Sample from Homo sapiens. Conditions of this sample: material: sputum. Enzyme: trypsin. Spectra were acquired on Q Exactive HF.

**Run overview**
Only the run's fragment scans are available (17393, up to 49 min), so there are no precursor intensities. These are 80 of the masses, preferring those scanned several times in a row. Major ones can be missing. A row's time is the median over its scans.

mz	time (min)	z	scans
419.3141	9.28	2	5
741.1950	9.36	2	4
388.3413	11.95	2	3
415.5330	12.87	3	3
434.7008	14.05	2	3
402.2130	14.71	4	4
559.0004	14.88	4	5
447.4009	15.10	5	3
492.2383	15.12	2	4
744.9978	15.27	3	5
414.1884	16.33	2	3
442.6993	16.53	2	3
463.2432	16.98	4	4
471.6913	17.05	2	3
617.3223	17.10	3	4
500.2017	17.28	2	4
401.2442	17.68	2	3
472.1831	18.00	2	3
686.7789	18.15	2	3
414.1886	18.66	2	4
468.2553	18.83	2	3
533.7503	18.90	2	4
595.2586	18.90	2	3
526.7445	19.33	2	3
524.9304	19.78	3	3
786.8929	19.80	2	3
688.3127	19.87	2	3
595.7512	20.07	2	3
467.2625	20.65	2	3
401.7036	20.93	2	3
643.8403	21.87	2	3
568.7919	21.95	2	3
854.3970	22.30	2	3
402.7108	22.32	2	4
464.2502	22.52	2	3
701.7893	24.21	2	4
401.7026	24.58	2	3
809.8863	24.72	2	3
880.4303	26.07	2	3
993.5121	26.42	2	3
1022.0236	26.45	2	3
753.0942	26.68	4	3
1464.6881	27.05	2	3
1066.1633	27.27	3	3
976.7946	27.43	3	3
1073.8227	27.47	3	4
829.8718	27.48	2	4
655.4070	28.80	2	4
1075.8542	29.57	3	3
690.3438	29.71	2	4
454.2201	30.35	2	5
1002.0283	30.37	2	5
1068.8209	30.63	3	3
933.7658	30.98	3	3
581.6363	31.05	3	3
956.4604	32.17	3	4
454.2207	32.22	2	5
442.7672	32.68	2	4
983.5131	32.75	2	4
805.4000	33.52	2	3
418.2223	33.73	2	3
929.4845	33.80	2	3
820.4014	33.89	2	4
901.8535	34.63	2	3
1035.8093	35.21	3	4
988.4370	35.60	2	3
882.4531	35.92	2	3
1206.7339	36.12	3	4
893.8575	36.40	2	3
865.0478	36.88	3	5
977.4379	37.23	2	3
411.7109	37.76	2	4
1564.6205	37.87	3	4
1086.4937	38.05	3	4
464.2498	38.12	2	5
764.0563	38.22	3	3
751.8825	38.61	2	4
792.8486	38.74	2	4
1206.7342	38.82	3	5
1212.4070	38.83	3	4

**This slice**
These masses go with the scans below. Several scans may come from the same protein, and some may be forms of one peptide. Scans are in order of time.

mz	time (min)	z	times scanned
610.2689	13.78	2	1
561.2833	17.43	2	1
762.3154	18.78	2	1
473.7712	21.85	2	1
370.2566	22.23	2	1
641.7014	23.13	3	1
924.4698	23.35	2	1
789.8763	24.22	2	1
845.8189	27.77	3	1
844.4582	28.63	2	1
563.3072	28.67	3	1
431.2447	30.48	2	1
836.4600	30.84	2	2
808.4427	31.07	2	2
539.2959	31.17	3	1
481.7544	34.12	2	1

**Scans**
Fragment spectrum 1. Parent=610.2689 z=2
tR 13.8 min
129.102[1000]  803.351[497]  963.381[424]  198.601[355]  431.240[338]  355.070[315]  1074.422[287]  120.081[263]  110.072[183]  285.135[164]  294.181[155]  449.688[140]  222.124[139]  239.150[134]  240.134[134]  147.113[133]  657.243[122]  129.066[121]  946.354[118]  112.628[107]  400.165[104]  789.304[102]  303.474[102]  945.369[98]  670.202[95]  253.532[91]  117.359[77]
Labelled peaks: y1-H2O (129.102), y6 (803.351), y7 (963.381), y3 (431.240), y8-NH3 (1074.422), imm. F (120.081), imm. H (110.072), int HF (285.135), y2 (294.181), b2-H2O (239.150), b2-NH3 (240.134), y1 (147.113), b5-NH3 (657.243), y7-NH3 (946.354), b3-NH3 (400.165), b6 (789.304), y7-H2O (945.369)
Ranked matches:
* KQC[Carbamidomethyl]PC[Carbamidomethyl]DHFK (0.99)
Source protein: C-X-C motif chemokine 17 (CXCL17, Q6UXB2)

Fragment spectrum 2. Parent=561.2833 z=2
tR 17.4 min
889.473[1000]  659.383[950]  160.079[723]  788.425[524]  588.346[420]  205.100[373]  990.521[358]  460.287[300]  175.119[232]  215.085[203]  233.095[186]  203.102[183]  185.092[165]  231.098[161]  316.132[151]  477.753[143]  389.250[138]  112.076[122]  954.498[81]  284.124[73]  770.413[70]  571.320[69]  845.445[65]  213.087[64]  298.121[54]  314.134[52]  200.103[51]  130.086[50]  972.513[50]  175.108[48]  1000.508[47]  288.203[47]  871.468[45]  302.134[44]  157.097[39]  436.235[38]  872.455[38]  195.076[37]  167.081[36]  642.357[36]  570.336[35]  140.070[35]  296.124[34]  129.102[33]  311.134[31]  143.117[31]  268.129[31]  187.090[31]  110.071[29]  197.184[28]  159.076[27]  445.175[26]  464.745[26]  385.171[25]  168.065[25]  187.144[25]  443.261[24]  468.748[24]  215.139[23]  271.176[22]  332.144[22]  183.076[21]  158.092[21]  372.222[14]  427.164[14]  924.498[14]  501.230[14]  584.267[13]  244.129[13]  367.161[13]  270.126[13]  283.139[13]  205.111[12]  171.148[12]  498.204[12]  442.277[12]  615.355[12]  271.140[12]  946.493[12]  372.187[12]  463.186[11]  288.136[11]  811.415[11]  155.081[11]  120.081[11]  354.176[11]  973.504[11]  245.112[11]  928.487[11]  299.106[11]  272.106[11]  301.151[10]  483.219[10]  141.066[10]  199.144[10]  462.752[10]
Labelled peaks: y8 (889.473), y6 (659.383), y7 (788.425), y5 (588.346), a2 (205.100), y9 (990.521), y4 (460.287), y1 (175.119), b2-H2O (215.085), b2 (233.095), int TT (203.102), int TT-H2O (185.092), int TE (231.098), b3-H2O (316.132), y3 (389.250), int TEA-H2O (284.124), y7-H2O (770.413), y5-NH3 (571.320), int TE-H2O (213.087), int TTE-H2O (314.134), int AQ (200.103), y9-H2O (972.513), int TT-CO (175.108), y2 (288.203), y8-H2O (871.468), int TEA (302.134), y8-H2O 2+ (436.235), y8-NH3 (872.455), y6-NH3 (642.357), y5-H2O (570.336), b4-H2O (445.175), int TI-CO (187.144), y4-NH3 (443.261), int TI (215.139), y2-NH3 (271.176), int TTE (332.144), y1-NH3 (158.092), y3-NH3 (372.222), int QAT-H2O (283.139), y4-H2O (442.277), int AQA (271.140), int AQAT (372.187), b4 (463.186), int QAT (301.151)
Ranked matches:
* MTTEAQATIR (0.99)
Source protein: BPI fold-containing family B member 1 (BPIFB1, Q8TDL5)

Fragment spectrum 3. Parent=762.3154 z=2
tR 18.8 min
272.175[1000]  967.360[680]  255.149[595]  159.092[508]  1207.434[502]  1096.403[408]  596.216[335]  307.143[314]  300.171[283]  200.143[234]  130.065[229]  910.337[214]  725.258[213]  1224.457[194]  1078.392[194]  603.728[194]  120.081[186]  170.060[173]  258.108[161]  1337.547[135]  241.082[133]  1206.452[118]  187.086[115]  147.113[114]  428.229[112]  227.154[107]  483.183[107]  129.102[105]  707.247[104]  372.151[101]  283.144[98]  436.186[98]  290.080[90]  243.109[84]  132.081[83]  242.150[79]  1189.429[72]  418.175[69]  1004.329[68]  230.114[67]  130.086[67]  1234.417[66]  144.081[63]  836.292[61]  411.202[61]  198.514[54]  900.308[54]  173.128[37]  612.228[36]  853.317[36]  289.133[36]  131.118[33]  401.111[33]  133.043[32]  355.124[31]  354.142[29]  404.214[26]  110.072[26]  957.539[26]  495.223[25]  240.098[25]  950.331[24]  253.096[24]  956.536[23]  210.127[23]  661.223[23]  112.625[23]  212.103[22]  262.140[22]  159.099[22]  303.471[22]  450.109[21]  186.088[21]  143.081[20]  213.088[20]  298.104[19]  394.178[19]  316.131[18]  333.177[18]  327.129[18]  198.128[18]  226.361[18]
Labelled peaks: a2 (272.175), y8 (967.360), imm. W (159.092), y10-NH3 (1207.434), y9 (1096.403), y4 (596.216), y2 (307.143), b2 (300.171), y7 (910.337), y5 (725.258), y10 (1224.457), y9-H2O (1078.392), y10-H2O 2+ (603.728), int QE (258.108), y11 (1337.547), y10-H2O (1206.452), y1 (147.113), b3 (428.229), y1-H2O (129.102), y5-H2O (707.247), int QEGG (372.151), y3 (436.186), int EC[Carbamidomethyl] (290.080), int GGQ (243.109), int LQ (242.150), y3-H2O (418.175), int QE-CO (230.114), y1-NH3 (130.086), y6-NH3 (836.292), b3-NH3 (411.202), y6 (853.317), y2-H2O (289.133), imm. C(cam) (133.043), int QE-H2O (240.098), y8-NH3 (950.331), int C[Carbamidomethyl]EC[Carbamidomethyl] (450.109), int GQ (186.088)
Ranked matches:
* WLQEGGQEC[Carbamidomethyl]EC[Carbamidomethyl]K (0.99)
Source protein: C-X-C motif chemokine 17 (CXCL17, Q6UXB2)

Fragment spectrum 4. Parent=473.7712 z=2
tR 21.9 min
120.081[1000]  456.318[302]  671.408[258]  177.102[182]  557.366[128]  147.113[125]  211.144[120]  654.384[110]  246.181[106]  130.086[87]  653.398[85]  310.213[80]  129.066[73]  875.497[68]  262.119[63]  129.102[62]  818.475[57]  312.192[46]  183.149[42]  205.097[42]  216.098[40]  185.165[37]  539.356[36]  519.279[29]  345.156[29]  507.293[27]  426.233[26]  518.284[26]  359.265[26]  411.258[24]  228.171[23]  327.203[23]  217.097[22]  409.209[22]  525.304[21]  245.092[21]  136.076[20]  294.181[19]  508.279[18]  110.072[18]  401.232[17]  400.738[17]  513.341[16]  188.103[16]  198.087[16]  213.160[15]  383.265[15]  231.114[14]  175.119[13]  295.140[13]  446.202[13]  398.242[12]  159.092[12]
Labelled peaks: imm. F (120.081), y4 (456.318), y6 (671.408), int GF-CO (177.102), y5 (557.366), y1 (147.113), int PL (211.144), y6-NH3 (654.384), y2 (246.181), y1-NH3 (130.086), y6-H2O (653.398), int PLV (310.213), b2 (129.066), y8 (875.497), int FN (262.119), y1-H2O (129.102), y7 (818.475), int TPL (312.192), int PL-CO (183.149), int GF (205.097), int NT (216.098), int LV-CO (185.165), y5-H2O (539.356), int NTPL (426.233), y3 (359.265), int TPLV (411.258), y2-H2O (228.171), y6-H2O 2+ (327.203), int TPL-H2O (294.181), y7-NH3 2+ (401.232), y7-H2O 2+ (400.738), int NT-CO (188.103), int NT-H2O (198.087), int LV (213.160)
Ranked matches:
* AGFNTPLVK (0.99)
Source protein: BPI fold-containing family B member 1 (BPIFB1, Q8TDL5)

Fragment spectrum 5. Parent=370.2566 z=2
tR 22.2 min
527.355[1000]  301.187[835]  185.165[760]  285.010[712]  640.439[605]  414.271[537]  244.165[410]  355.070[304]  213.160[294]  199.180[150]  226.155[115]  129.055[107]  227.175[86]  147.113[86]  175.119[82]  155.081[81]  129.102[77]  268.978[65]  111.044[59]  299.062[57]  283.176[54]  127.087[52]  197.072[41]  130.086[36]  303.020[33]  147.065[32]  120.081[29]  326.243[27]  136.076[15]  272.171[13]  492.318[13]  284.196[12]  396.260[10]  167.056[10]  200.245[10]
Labelled peaks: y5 (527.355), y3 (301.187), a2 (185.165), y6 (640.439), y4 (414.271), y2 (244.165), b2 (213.160), int LI-CO (199.180), y2-H2O (226.155), int LI (227.175), y1 (147.113), int GP (155.081), y1-H2O (129.102), y3-H2O (283.176), int GP-CO (127.087), y1-NH3 (130.086), b3 (326.243), int ILG (284.196), y4-H2O (396.260)
Ranked matches:
* VLILGPK (0.99)
Source protein: BPI fold-containing family B member 1 (BPIFB1, Q8TDL5)

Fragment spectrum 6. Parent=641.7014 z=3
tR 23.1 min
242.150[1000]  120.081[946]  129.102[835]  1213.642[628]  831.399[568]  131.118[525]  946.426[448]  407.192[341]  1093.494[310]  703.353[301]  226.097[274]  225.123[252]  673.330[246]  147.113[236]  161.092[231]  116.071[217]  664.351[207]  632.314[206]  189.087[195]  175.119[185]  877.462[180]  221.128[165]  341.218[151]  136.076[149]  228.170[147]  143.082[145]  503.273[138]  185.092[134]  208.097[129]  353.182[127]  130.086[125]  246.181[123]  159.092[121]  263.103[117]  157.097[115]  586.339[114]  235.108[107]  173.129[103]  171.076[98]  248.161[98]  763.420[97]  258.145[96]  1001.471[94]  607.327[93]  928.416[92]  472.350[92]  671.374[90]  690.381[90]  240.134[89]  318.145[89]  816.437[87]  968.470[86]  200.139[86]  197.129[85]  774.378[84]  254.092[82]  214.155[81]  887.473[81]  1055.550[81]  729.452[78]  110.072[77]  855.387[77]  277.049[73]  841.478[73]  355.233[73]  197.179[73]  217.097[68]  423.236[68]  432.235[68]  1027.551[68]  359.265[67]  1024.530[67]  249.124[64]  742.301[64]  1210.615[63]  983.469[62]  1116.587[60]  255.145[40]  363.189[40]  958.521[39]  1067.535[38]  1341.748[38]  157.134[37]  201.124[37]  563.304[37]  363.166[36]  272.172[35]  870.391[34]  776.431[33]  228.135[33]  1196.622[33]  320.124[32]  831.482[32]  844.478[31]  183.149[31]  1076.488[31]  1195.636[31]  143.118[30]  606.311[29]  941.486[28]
Labelled peaks: b2 (242.150), y1-H2O (129.102), y11 (1213.642), b2-NH3 (225.123), y1 (147.113), int LQV (341.218), y2-H2O (228.170), y1-NH3 (130.086), y2 (246.181), y11 2+ (607.327), y4 (472.350), y12 2+ (671.374), a2 (214.155), y6 (729.452), y15 2+ (841.478), b3 (355.233), y3 (359.265), y10 (1116.587), y8 (958.521), y12 (1341.748), y11-NH3 (1196.622), y7 (844.478), y11-H2O (1195.636), y8-NH3 (941.486)
Ranked matches:
* LQLQVKPSANDQELLVK (0.99)
Source protein: BPI fold-containing family B member 1 (BPIFB1, Q8TDL5)

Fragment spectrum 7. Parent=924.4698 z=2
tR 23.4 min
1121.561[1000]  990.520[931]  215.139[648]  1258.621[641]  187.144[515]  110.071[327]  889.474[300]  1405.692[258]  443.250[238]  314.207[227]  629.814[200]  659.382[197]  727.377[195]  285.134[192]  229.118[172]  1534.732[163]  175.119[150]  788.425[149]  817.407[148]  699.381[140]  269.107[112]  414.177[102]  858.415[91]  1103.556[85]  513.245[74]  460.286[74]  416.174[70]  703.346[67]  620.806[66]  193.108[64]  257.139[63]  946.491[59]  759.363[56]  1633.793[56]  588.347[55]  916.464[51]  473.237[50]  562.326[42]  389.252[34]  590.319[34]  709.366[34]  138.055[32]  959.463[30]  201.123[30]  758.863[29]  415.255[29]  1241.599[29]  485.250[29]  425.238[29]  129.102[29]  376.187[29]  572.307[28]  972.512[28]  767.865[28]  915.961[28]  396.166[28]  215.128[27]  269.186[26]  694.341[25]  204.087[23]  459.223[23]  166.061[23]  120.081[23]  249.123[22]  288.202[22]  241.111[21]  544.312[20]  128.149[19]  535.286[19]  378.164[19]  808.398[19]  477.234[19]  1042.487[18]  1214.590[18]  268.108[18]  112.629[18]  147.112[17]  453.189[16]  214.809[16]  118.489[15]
Against scan 2, the neutral mass is about 726.37 Da heavier. Recurring here: that scan's y2, y3, y4, y5, y6, y7, y8 and y9. Shifted by that mass: scan 2's b2 to 959.463 (b8 here).
Labelled peaks: y10 (1121.561), y9 (990.520), b2 (215.139), y11 (1258.621), a2 (187.144), imm. H (110.071), y8 (889.474), y12 (1405.692), b4 (443.250), b3 (314.207), y11 2+ (629.814), y6 (659.382), b6 (727.377), int FH (285.134), int VE (229.118), y13 (1534.732), y1 (175.119), y7 (788.425), y14 2+ (817.407), a6 (699.381), int HM (269.107), int EFH (414.177), b7 (858.415), y10-H2O (1103.556), int VEFH (513.245), y4 (460.286), int FHM (416.174), y12 2+ (703.346), y11-H2O 2+ (620.806), int FH-CO (257.139), y13-NH3 2+ (759.363), y14 (1633.793), y5 (588.347), prec-NH3 2+ iso1 (916.464), a5 (562.326), y3 (389.252), b5 (590.319), b6-H2O (709.366), b8 (959.463), int VE-CO (201.123), y13-H2O 2+ (758.863), a4 (415.255), y11-NH3 (1241.599), b4-H2O (425.238), int VEF (376.187), b5-H2O (572.307), y9-H2O (972.512), y13 2+ (767.865), prec-NH3 2+ (915.961), int EFH-H2O (396.166), y12-H2O 2+ (694.341), imm. F (120.081), y2 (288.202), int HM-CO (241.111), y14-H2O 2+ (808.398)
Ranked matches:
* TIVEFHMTTEAQATIR (0.99)
Source protein: BPI fold-containing family B member 1 (BPIFB1, Q8TDL5)

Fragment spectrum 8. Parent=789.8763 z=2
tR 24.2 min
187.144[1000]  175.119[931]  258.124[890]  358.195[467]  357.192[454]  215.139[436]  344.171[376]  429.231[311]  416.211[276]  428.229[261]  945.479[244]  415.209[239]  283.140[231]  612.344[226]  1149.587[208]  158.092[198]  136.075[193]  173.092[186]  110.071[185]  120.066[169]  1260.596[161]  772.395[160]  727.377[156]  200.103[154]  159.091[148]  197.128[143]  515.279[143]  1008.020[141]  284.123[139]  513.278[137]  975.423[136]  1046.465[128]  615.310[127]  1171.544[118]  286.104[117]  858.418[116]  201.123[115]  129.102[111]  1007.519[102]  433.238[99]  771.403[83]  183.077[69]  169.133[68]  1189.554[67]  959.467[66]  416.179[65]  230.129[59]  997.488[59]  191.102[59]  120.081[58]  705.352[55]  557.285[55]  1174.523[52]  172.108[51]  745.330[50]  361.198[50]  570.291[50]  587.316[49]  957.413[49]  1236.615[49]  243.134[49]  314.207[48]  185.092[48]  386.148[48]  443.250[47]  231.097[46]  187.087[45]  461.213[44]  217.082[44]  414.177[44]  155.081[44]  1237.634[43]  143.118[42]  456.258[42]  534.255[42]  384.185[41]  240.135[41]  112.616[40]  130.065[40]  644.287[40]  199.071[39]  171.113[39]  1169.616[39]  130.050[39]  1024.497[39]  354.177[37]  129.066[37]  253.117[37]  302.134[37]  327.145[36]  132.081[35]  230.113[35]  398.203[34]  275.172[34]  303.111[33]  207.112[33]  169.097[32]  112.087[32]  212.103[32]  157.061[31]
Against scan 7, the neutral mass is about 269.19 Da lighter. Shared peaks include that scan's b2, b3, b4, b6, b7 and b8. Moved by the same mass: scan 7's y3 to 120.066 (y1 here), y4 to 191.102 (y2 here).
Labelled peaks: a2 (187.144), b2 (215.139), y2-H2O (173.092), imm. H (110.071), y1 (120.066), b11 (1260.596), b6 (727.377), b2-H2O (197.128), b10-H2O (1171.544), b7 (858.418), b10 (1189.554), b8 (959.467), y2 (191.102), imm. F (120.081), b3 (314.207), b4 (443.250), int EFH (414.177), y3-NH3 (302.134)
Ranked matches:
* TIVEFHMTTEAQAT (0.99)
Source protein: BPI fold-containing family B member 1 (BPIFB1, Q8TDL5)

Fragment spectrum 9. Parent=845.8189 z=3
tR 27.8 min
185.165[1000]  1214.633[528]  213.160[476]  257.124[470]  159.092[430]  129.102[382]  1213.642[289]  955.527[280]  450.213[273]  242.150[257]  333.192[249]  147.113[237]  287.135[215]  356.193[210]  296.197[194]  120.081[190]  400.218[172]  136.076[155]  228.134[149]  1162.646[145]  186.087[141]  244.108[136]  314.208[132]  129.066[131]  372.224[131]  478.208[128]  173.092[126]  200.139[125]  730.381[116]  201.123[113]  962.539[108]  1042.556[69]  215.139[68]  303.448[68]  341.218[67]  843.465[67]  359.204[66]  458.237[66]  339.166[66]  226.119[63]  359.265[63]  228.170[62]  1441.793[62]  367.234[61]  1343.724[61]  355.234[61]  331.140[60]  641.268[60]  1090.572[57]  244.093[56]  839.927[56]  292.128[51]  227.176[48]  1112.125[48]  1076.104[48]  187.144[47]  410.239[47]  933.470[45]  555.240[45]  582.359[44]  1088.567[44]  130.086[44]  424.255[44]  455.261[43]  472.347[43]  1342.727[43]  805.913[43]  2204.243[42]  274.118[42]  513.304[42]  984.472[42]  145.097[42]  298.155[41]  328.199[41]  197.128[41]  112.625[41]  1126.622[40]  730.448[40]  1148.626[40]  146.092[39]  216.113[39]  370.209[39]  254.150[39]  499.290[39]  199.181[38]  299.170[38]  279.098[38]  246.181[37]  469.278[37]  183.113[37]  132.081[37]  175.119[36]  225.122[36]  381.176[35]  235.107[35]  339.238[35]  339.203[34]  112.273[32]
Compared with scan 6, the neutral mass is about 612.35 Da heavier. Shared peaks include scan 6's y1, y2, y3 and y4.
Labelled peaks: a2 (185.165), y11 (1214.633), b2 (213.160), y1-H2O (129.102), y1 (147.113), int TAN (287.135), b3-H2O (296.197), int ITAN (400.218), b3 (314.208), y17 2+ (962.539), int NIL (341.218), y3 (359.265), y2-H2O (228.170), y13 (1441.793), b4-H2O (367.234), y12 iso1 (1343.724), int ILQ (355.234), y19 2+ (1076.104), y1-NH3 (130.086), y4 (472.347), y12 (1342.727), y20-H2O (2204.243), int QLQ (370.209), b5 (499.290), int ANI (299.170), y2 (246.181), int NILQ (469.278)
Ranked matches:
* VITANILQLQVKPSANDQ[Deamidated]ELLVK (0.85)
* VITANILQLQVKPSAN[Deamidated]DQELLVK (0.10)
The doubt is over which residue is modified.
Source protein: BPI fold-containing family B member 1 (BPIFB1, Q8TDL5)

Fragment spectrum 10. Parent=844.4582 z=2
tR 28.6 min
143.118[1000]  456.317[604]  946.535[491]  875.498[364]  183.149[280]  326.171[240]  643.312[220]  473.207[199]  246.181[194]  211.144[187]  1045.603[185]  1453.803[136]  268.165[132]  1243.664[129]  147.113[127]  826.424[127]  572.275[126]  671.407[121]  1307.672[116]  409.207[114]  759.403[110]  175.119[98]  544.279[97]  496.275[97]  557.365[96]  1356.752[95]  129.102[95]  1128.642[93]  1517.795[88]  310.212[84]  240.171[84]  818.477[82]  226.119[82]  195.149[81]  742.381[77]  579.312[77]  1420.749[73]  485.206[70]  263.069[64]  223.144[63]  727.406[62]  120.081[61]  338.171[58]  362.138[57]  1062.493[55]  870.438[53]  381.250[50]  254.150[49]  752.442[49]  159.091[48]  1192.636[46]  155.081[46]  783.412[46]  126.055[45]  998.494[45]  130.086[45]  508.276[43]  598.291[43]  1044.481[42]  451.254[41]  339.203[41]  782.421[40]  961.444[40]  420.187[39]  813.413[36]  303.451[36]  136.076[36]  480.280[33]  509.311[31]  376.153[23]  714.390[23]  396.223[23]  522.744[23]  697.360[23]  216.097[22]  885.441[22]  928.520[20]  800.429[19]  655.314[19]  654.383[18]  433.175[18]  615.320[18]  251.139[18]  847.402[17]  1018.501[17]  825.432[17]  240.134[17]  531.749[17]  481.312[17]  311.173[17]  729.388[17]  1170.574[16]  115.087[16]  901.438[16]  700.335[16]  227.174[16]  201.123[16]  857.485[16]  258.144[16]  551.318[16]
Relative to scan 4, the neutral mass is about 741.37 Da heavier. Recurring here: that scan's y1, y2, y4, y5, y6, y7 and y8. Shifted by that mass: that scan's b2 to 870.438 (b8 here).
Labelled peaks: a1 (143.118), y4 (456.317), y9 (946.535), y8 (875.498), int PL-CO (183.149), int PLD (326.171), b5 (643.312), int PLDM[Oxidation] (473.207), y2 (246.181), int PL (211.144), y10 (1045.603), y14-CH4SO (1453.803), b2 (268.165), y12-CH4SO (1243.664), y1 (147.113), int PLDM[Oxidation]V (572.275), y6 (671.407), y12 (1307.672), y14 2+ (759.403), b4 (496.275), y5 (557.365), y13-CH4SO (1356.752), y1-H2O (129.102), y11-CH4SO (1128.642), y14 (1517.795), int PLV (310.212), a2 (240.171), y7 (818.477), b6 (742.381), b5-CH4SO (579.312), y13 (1420.749), int DM[Oxidation] (263.069), y14-CH4SO 2+ (727.406), imm. F (120.081), int DM[Oxidation]V (362.138), b8 (870.438), b3 (381.250), y11 (1192.636), y1-NH3 (130.086), int GFNT (420.187), b7 (813.413), int LDM[Oxidation] (376.153), a6 (714.390), int NT (216.097), y9-H2O (928.520), y6-NH3 (654.383), int DM[Oxidation]VA (433.175), a5 (615.320), y8-H2O (857.485)
Ranked matches:
* [Carbamidomethyl]-IPLDM[Oxidation]VAGFNTPLVK (0.85)
Source protein: BPI fold-containing family B member 1 (BPIFB1, Q8TDL5)

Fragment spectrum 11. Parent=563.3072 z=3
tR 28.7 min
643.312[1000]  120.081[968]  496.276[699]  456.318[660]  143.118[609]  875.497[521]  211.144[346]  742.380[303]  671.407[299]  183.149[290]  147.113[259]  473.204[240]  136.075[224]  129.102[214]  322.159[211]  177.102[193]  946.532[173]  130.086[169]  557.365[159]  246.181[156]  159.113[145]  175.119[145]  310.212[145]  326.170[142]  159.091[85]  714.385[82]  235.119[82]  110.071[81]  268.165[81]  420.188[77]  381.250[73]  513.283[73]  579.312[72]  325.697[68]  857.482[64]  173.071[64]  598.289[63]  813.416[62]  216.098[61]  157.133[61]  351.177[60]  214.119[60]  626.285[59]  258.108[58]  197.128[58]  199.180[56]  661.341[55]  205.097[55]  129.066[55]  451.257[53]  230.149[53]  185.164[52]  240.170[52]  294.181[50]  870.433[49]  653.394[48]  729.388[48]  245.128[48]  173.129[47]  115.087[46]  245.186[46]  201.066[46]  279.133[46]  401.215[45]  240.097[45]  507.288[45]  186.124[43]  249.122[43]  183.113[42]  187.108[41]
Same neutral mass as scan 10, in a different charge state and at about the same time. The peaks in common include scan 10's b8, y1, y2, y4, y5, y6, y8 and y9.
Labelled peaks: b5 (643.312), imm. F (120.081), b4 (496.276), y4 (456.318), a1 (143.118), y8 (875.497), int PL (211.144), b6 (742.380), y6 (671.407), int PL-CO (183.149), y1 (147.113), int PLDM[Oxidation] (473.204), y1-H2O (129.102), int GF-CO (177.102), y9 (946.532), y1-NH3 (130.086), y5 (557.365), y2 (246.181), int PLV (310.212), int PLD (326.170), a6 (714.385), b2 (268.165), int GFNT (420.188), b3 (381.250), b5-CH4SO (579.312), y8-H2O (857.482), b7 (813.416), int NT (216.098), int GF (205.097), int AG (129.066), a2 (240.170), b8 (870.433), y6-H2O (653.394)
Ranked matches:
* [Carbamidomethyl]-IPLDM[Oxidation]VAGFNTPLVK (0.70)
Source protein: BPI fold-containing family B member 1 (BPIFB1, Q8TDL5), if the peptide is right

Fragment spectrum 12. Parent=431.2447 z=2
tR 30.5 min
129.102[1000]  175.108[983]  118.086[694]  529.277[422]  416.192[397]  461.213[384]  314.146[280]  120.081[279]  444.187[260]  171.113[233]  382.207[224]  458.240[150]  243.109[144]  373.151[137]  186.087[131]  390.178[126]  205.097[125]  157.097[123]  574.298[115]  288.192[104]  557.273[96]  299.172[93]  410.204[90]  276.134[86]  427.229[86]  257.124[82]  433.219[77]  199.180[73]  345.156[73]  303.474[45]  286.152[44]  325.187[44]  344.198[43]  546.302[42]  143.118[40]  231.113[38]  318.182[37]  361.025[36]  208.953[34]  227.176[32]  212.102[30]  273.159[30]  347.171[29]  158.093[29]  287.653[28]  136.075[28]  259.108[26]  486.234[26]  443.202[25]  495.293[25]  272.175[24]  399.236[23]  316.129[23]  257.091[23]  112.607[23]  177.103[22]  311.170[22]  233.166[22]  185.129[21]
Labelled peaks: y2 (175.108), y1 (118.086), b5 (461.213), int GANA (314.146), imm. F (120.081), b5-NH3 (444.187), int LG (171.113), int GAN (243.109), b4-NH3 (373.151), int AN (186.087), b4 (390.178), b2 (205.097), y2-H2O (157.097), b6 (574.298), y3 (288.192), b6-NH3 (557.273), int NAI (299.172), b3 (276.134), int ANA (257.124), a5 (433.219), int IL-CO (199.180), a6 (546.302), int LG-CO (143.118), int IL (227.176), int AN-CO (158.093), b5-H2O (443.202), a2 (177.103), int AI (185.129)
Ranked matches:
* FGANAILGV (0.99)
Source protein: Alpha-enolase (ENO1, P06733) (or a close relative)

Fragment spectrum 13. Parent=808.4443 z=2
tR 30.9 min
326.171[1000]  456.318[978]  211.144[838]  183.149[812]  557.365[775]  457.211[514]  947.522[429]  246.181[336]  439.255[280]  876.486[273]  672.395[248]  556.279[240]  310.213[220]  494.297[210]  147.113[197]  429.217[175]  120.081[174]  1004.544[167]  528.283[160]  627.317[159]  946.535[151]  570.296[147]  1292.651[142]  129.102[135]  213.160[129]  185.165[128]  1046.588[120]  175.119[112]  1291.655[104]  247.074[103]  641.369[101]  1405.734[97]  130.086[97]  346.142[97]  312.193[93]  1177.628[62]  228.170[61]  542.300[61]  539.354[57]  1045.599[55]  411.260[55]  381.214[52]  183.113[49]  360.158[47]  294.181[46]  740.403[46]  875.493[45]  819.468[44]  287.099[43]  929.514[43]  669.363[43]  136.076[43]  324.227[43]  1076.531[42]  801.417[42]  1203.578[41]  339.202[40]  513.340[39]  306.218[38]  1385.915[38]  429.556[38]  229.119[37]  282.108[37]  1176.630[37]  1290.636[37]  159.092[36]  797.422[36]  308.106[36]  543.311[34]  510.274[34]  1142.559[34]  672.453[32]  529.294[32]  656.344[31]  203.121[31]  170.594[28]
Compared with scan 10, this peptide measures about 72.03 Da lighter. The peaks in common include that scan's y1, y2, y4 and y5.
Labelled peaks: int PLD (326.171), y4 (456.318), b2 (211.144), a2 (183.149), y5 (557.365), int PLDM (457.211), y9 (947.522), y2 (246.181), b4 (439.255), y8 (876.486), y6 (672.395), int PLDMV (556.279), int PLV (310.213), y1 (147.113), imm. F (120.081), int PLDMVA (627.317), b5 (570.296), y12 (1292.651), y1-H2O (129.102), int LV (213.160), int LV-CO (185.165), y10 (1046.588), int DM (247.074), a6 (641.369), y13 (1405.734), y1-NH3 (130.086), int DMV (346.142), int TPL (312.193), y11 (1177.628), y2-H2O (228.170), a5 (542.300), y5-H2O (539.354), a4 (411.260), int LDM (360.158), int TPL-H2O (294.181), b7 (740.403), y7 (819.468), y9-H2O (929.514), b6 (669.363), b3 (324.227), b3-H2O (306.218), int LD (229.119), b8 (797.422), b11-H2O (1142.559)
Ranked matches:
* IPLDMVAGFN[Deamidated]TPLVK (0.99)
Source protein: BPI fold-containing family B member 1 (BPIFB1, Q8TDL5)

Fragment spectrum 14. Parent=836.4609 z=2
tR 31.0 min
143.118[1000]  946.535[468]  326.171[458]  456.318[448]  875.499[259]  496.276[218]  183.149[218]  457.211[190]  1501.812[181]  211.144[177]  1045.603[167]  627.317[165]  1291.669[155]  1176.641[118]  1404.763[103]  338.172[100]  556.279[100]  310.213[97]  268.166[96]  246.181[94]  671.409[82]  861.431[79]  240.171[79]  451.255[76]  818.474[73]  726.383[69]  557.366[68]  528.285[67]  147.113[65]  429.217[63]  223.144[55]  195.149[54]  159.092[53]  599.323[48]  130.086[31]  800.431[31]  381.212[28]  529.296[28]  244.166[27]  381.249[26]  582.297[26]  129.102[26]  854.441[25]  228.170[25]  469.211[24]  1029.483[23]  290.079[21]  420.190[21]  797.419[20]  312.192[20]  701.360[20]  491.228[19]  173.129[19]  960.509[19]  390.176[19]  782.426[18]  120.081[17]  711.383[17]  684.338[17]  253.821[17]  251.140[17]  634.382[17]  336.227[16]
Compared with scan 10, the neutral mass is about 15.99 Da lighter. Recurring here: scan 10's y2, y4, y5, y6, y7, y8, y9 and y10. Shifted by that mass: that scan's b5 to 627.317, b6 to 726.383, b7 to 797.419, b8 to 854.441, y11 to 1176.641.
Labelled peaks: a1 (143.118), y9 (946.535), int PLD (326.171), y4 (456.318), y8 (875.499), b4 (496.276), int PL-CO (183.149), int PLDM (457.211), y14 (1501.812), int PL (211.144), y10 (1045.603), b5 (627.317), y12 (1291.669), y11 (1176.641), y13 (1404.763), int PLDMV (556.279), int PLV (310.213), b2 (268.166), y2 (246.181), y6 (671.409), a2 (240.171), y7 (818.474), b6 (726.383), y5 (557.366), y1 (147.113), a5 (599.323), y1-NH3 (130.086), b3 (381.249), y1-H2O (129.102), b8 (854.441), y2-H2O (228.170), int GFNT (420.190), b7 (797.419), int TPL (312.192), int AGFN (390.176), imm. F (120.081)
Ranked matches:
* [Carbamidomethyl]-IPLDMVAGFNTPLVK (0.90)
Source protein: BPI fold-containing family B member 1 (BPIFB1, Q8TDL5)

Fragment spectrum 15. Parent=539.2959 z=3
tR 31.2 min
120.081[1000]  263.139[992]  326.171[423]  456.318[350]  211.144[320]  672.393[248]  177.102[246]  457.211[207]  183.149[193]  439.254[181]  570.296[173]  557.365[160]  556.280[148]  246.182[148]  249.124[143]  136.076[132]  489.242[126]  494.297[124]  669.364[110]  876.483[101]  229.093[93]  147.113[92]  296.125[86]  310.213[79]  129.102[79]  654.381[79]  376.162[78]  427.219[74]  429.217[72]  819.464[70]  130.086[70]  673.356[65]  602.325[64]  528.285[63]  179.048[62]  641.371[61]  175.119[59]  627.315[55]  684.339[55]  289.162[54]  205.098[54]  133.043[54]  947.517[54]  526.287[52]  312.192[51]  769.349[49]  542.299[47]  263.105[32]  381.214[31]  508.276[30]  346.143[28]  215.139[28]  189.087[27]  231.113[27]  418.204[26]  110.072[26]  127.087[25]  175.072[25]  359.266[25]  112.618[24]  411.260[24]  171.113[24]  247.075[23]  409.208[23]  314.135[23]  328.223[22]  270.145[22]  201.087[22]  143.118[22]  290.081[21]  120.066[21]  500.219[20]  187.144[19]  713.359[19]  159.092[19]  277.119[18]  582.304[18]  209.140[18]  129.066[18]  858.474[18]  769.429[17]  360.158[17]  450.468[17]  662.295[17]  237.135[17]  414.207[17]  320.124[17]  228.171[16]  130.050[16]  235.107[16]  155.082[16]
The same neutral mass as scan 13, in a different charge state and at about the same time. The peaks in common include scan 13's y1, y2, y4, y5, y6, y7, y8 and y9.
Labelled peaks: imm. F (120.081), int PLD (326.171), y4 (456.318), b2 (211.144), y6 (672.393), int GF-CO (177.102), int PLDM (457.211), a2 (183.149), b4 (439.254), b5 (570.296), y5 (557.365), int PLDMV (556.280), y2 (246.182), b6 (669.364), y8 (876.483), y1 (147.113), int N[Deamidated]TP-H2O (296.125), int PLV (310.213), y1-H2O (129.102), y6-H2O (654.381), int N[Deamidated]TPL (427.219), y7 (819.464), y1-NH3 (130.086), a6 (641.371), int PLDMVA (627.315), int GF (205.098), y9 (947.517), int TPL (312.192), a5 (542.299), int FN[Deamidated] (263.105), int DMV (346.143), y3 (359.266), a4 (411.260), int VA (171.113), int DM (247.075), int N[Deamidated]TP (314.135), int VA-CO (143.118), int AG (129.066), y8-H2O (858.474), int LDM (360.158), int GFN[Deamidated] (320.124), y2-H2O (228.171), int FN[Deamidated]-CO (235.107)
Ranked matches:
* IPLDMVAGFN[Deamidated]TPLVK (0.99)
Source protein: BPI fold-containing family B member 1 (BPIFB1, Q8TDL5)

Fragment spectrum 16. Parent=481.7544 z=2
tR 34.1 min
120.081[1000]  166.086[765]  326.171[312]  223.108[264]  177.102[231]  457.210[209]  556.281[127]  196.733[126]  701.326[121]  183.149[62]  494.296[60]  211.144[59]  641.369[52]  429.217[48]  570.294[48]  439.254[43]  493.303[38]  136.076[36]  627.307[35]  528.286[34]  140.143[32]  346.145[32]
Relative to scan 15, this peptide measures about 653.37 Da lighter. Recurring here: that scan's b2, b4 and b5. Shifted by that mass: scan 15's y7 to 166.086 (y1 here), y8 to 223.108 (y2 here).
Labelled peaks: imm. F (120.081), y1 (166.086), int PLD (326.171), y2 (223.108), int PLDM (457.210), int PLDMV (556.281), a2 (183.149), b2 (211.144), b5 (570.294), b4 (439.254), int DMV (346.145)
Ranked matches:
* IPLDMVAGF (0.99)
Source protein: BPI fold-containing family B member 1 (BPIFB1, Q8TDL5)

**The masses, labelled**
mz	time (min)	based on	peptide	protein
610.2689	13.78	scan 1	KQC[Carbamidomethyl]PC[Carbamidomethyl]DHFK	CXCL17
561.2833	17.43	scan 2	MTTEAQATIR	BPIFB1
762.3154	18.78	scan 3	WLQEGGQEC[Carbamidomethyl]EC[Carbamidomethyl]K	CXCL17
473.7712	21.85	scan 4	AGFNTPLVK	BPIFB1
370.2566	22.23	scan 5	VLILGPK	BPIFB1
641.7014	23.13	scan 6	LQLQVKPSANDQELLVK	BPIFB1
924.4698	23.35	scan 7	TIVEFHMTTEAQATIR	BPIFB1
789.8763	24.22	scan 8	TIVEFHMTTEAQAT	BPIFB1
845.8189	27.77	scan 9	VITANILQLQVKPSANDQ[Deamidated]ELLVK (site uncertain)	BPIFB1
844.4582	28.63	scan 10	[Carbamidomethyl]-IPLDM[Oxidation]VAGFNTPLVK	BPIFB1
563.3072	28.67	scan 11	[Carbamidomethyl]-IPLDM[Oxidation]VAGFNTPLVK (uncertain)	BPIFB1, if the peptide is right
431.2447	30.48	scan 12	FGANAILGV	ENO1 (or a close relative)
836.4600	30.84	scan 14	[Carbamidomethyl]-IPLDMVAGFNTPLVK	BPIFB1
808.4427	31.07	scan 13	IPLDMVAGFN[Deamidated]TPLVK	BPIFB1
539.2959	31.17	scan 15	IPLDMVAGFN[Deamidated]TPLVK	BPIFB1
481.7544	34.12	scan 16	IPLDMVAGF	BPIFB1

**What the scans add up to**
- Scans 1 and 3: 2 peptides of C-X-C motif chemokine 17 (CXCL17, Q6UXB2). These scans cover residues 42-53 and 73-81 of its 119 residues.
- Scans 2, 4, 5, 6, 7, 8, 9, 10, 13, 14, 15 and 16: 9 peptides of BPI fold-containing family B member 1 (BPIFB1, Q8TDL5). These scans cover residues 28-34 and 89-142 of its 484 residues. Scan 11 may belong here too.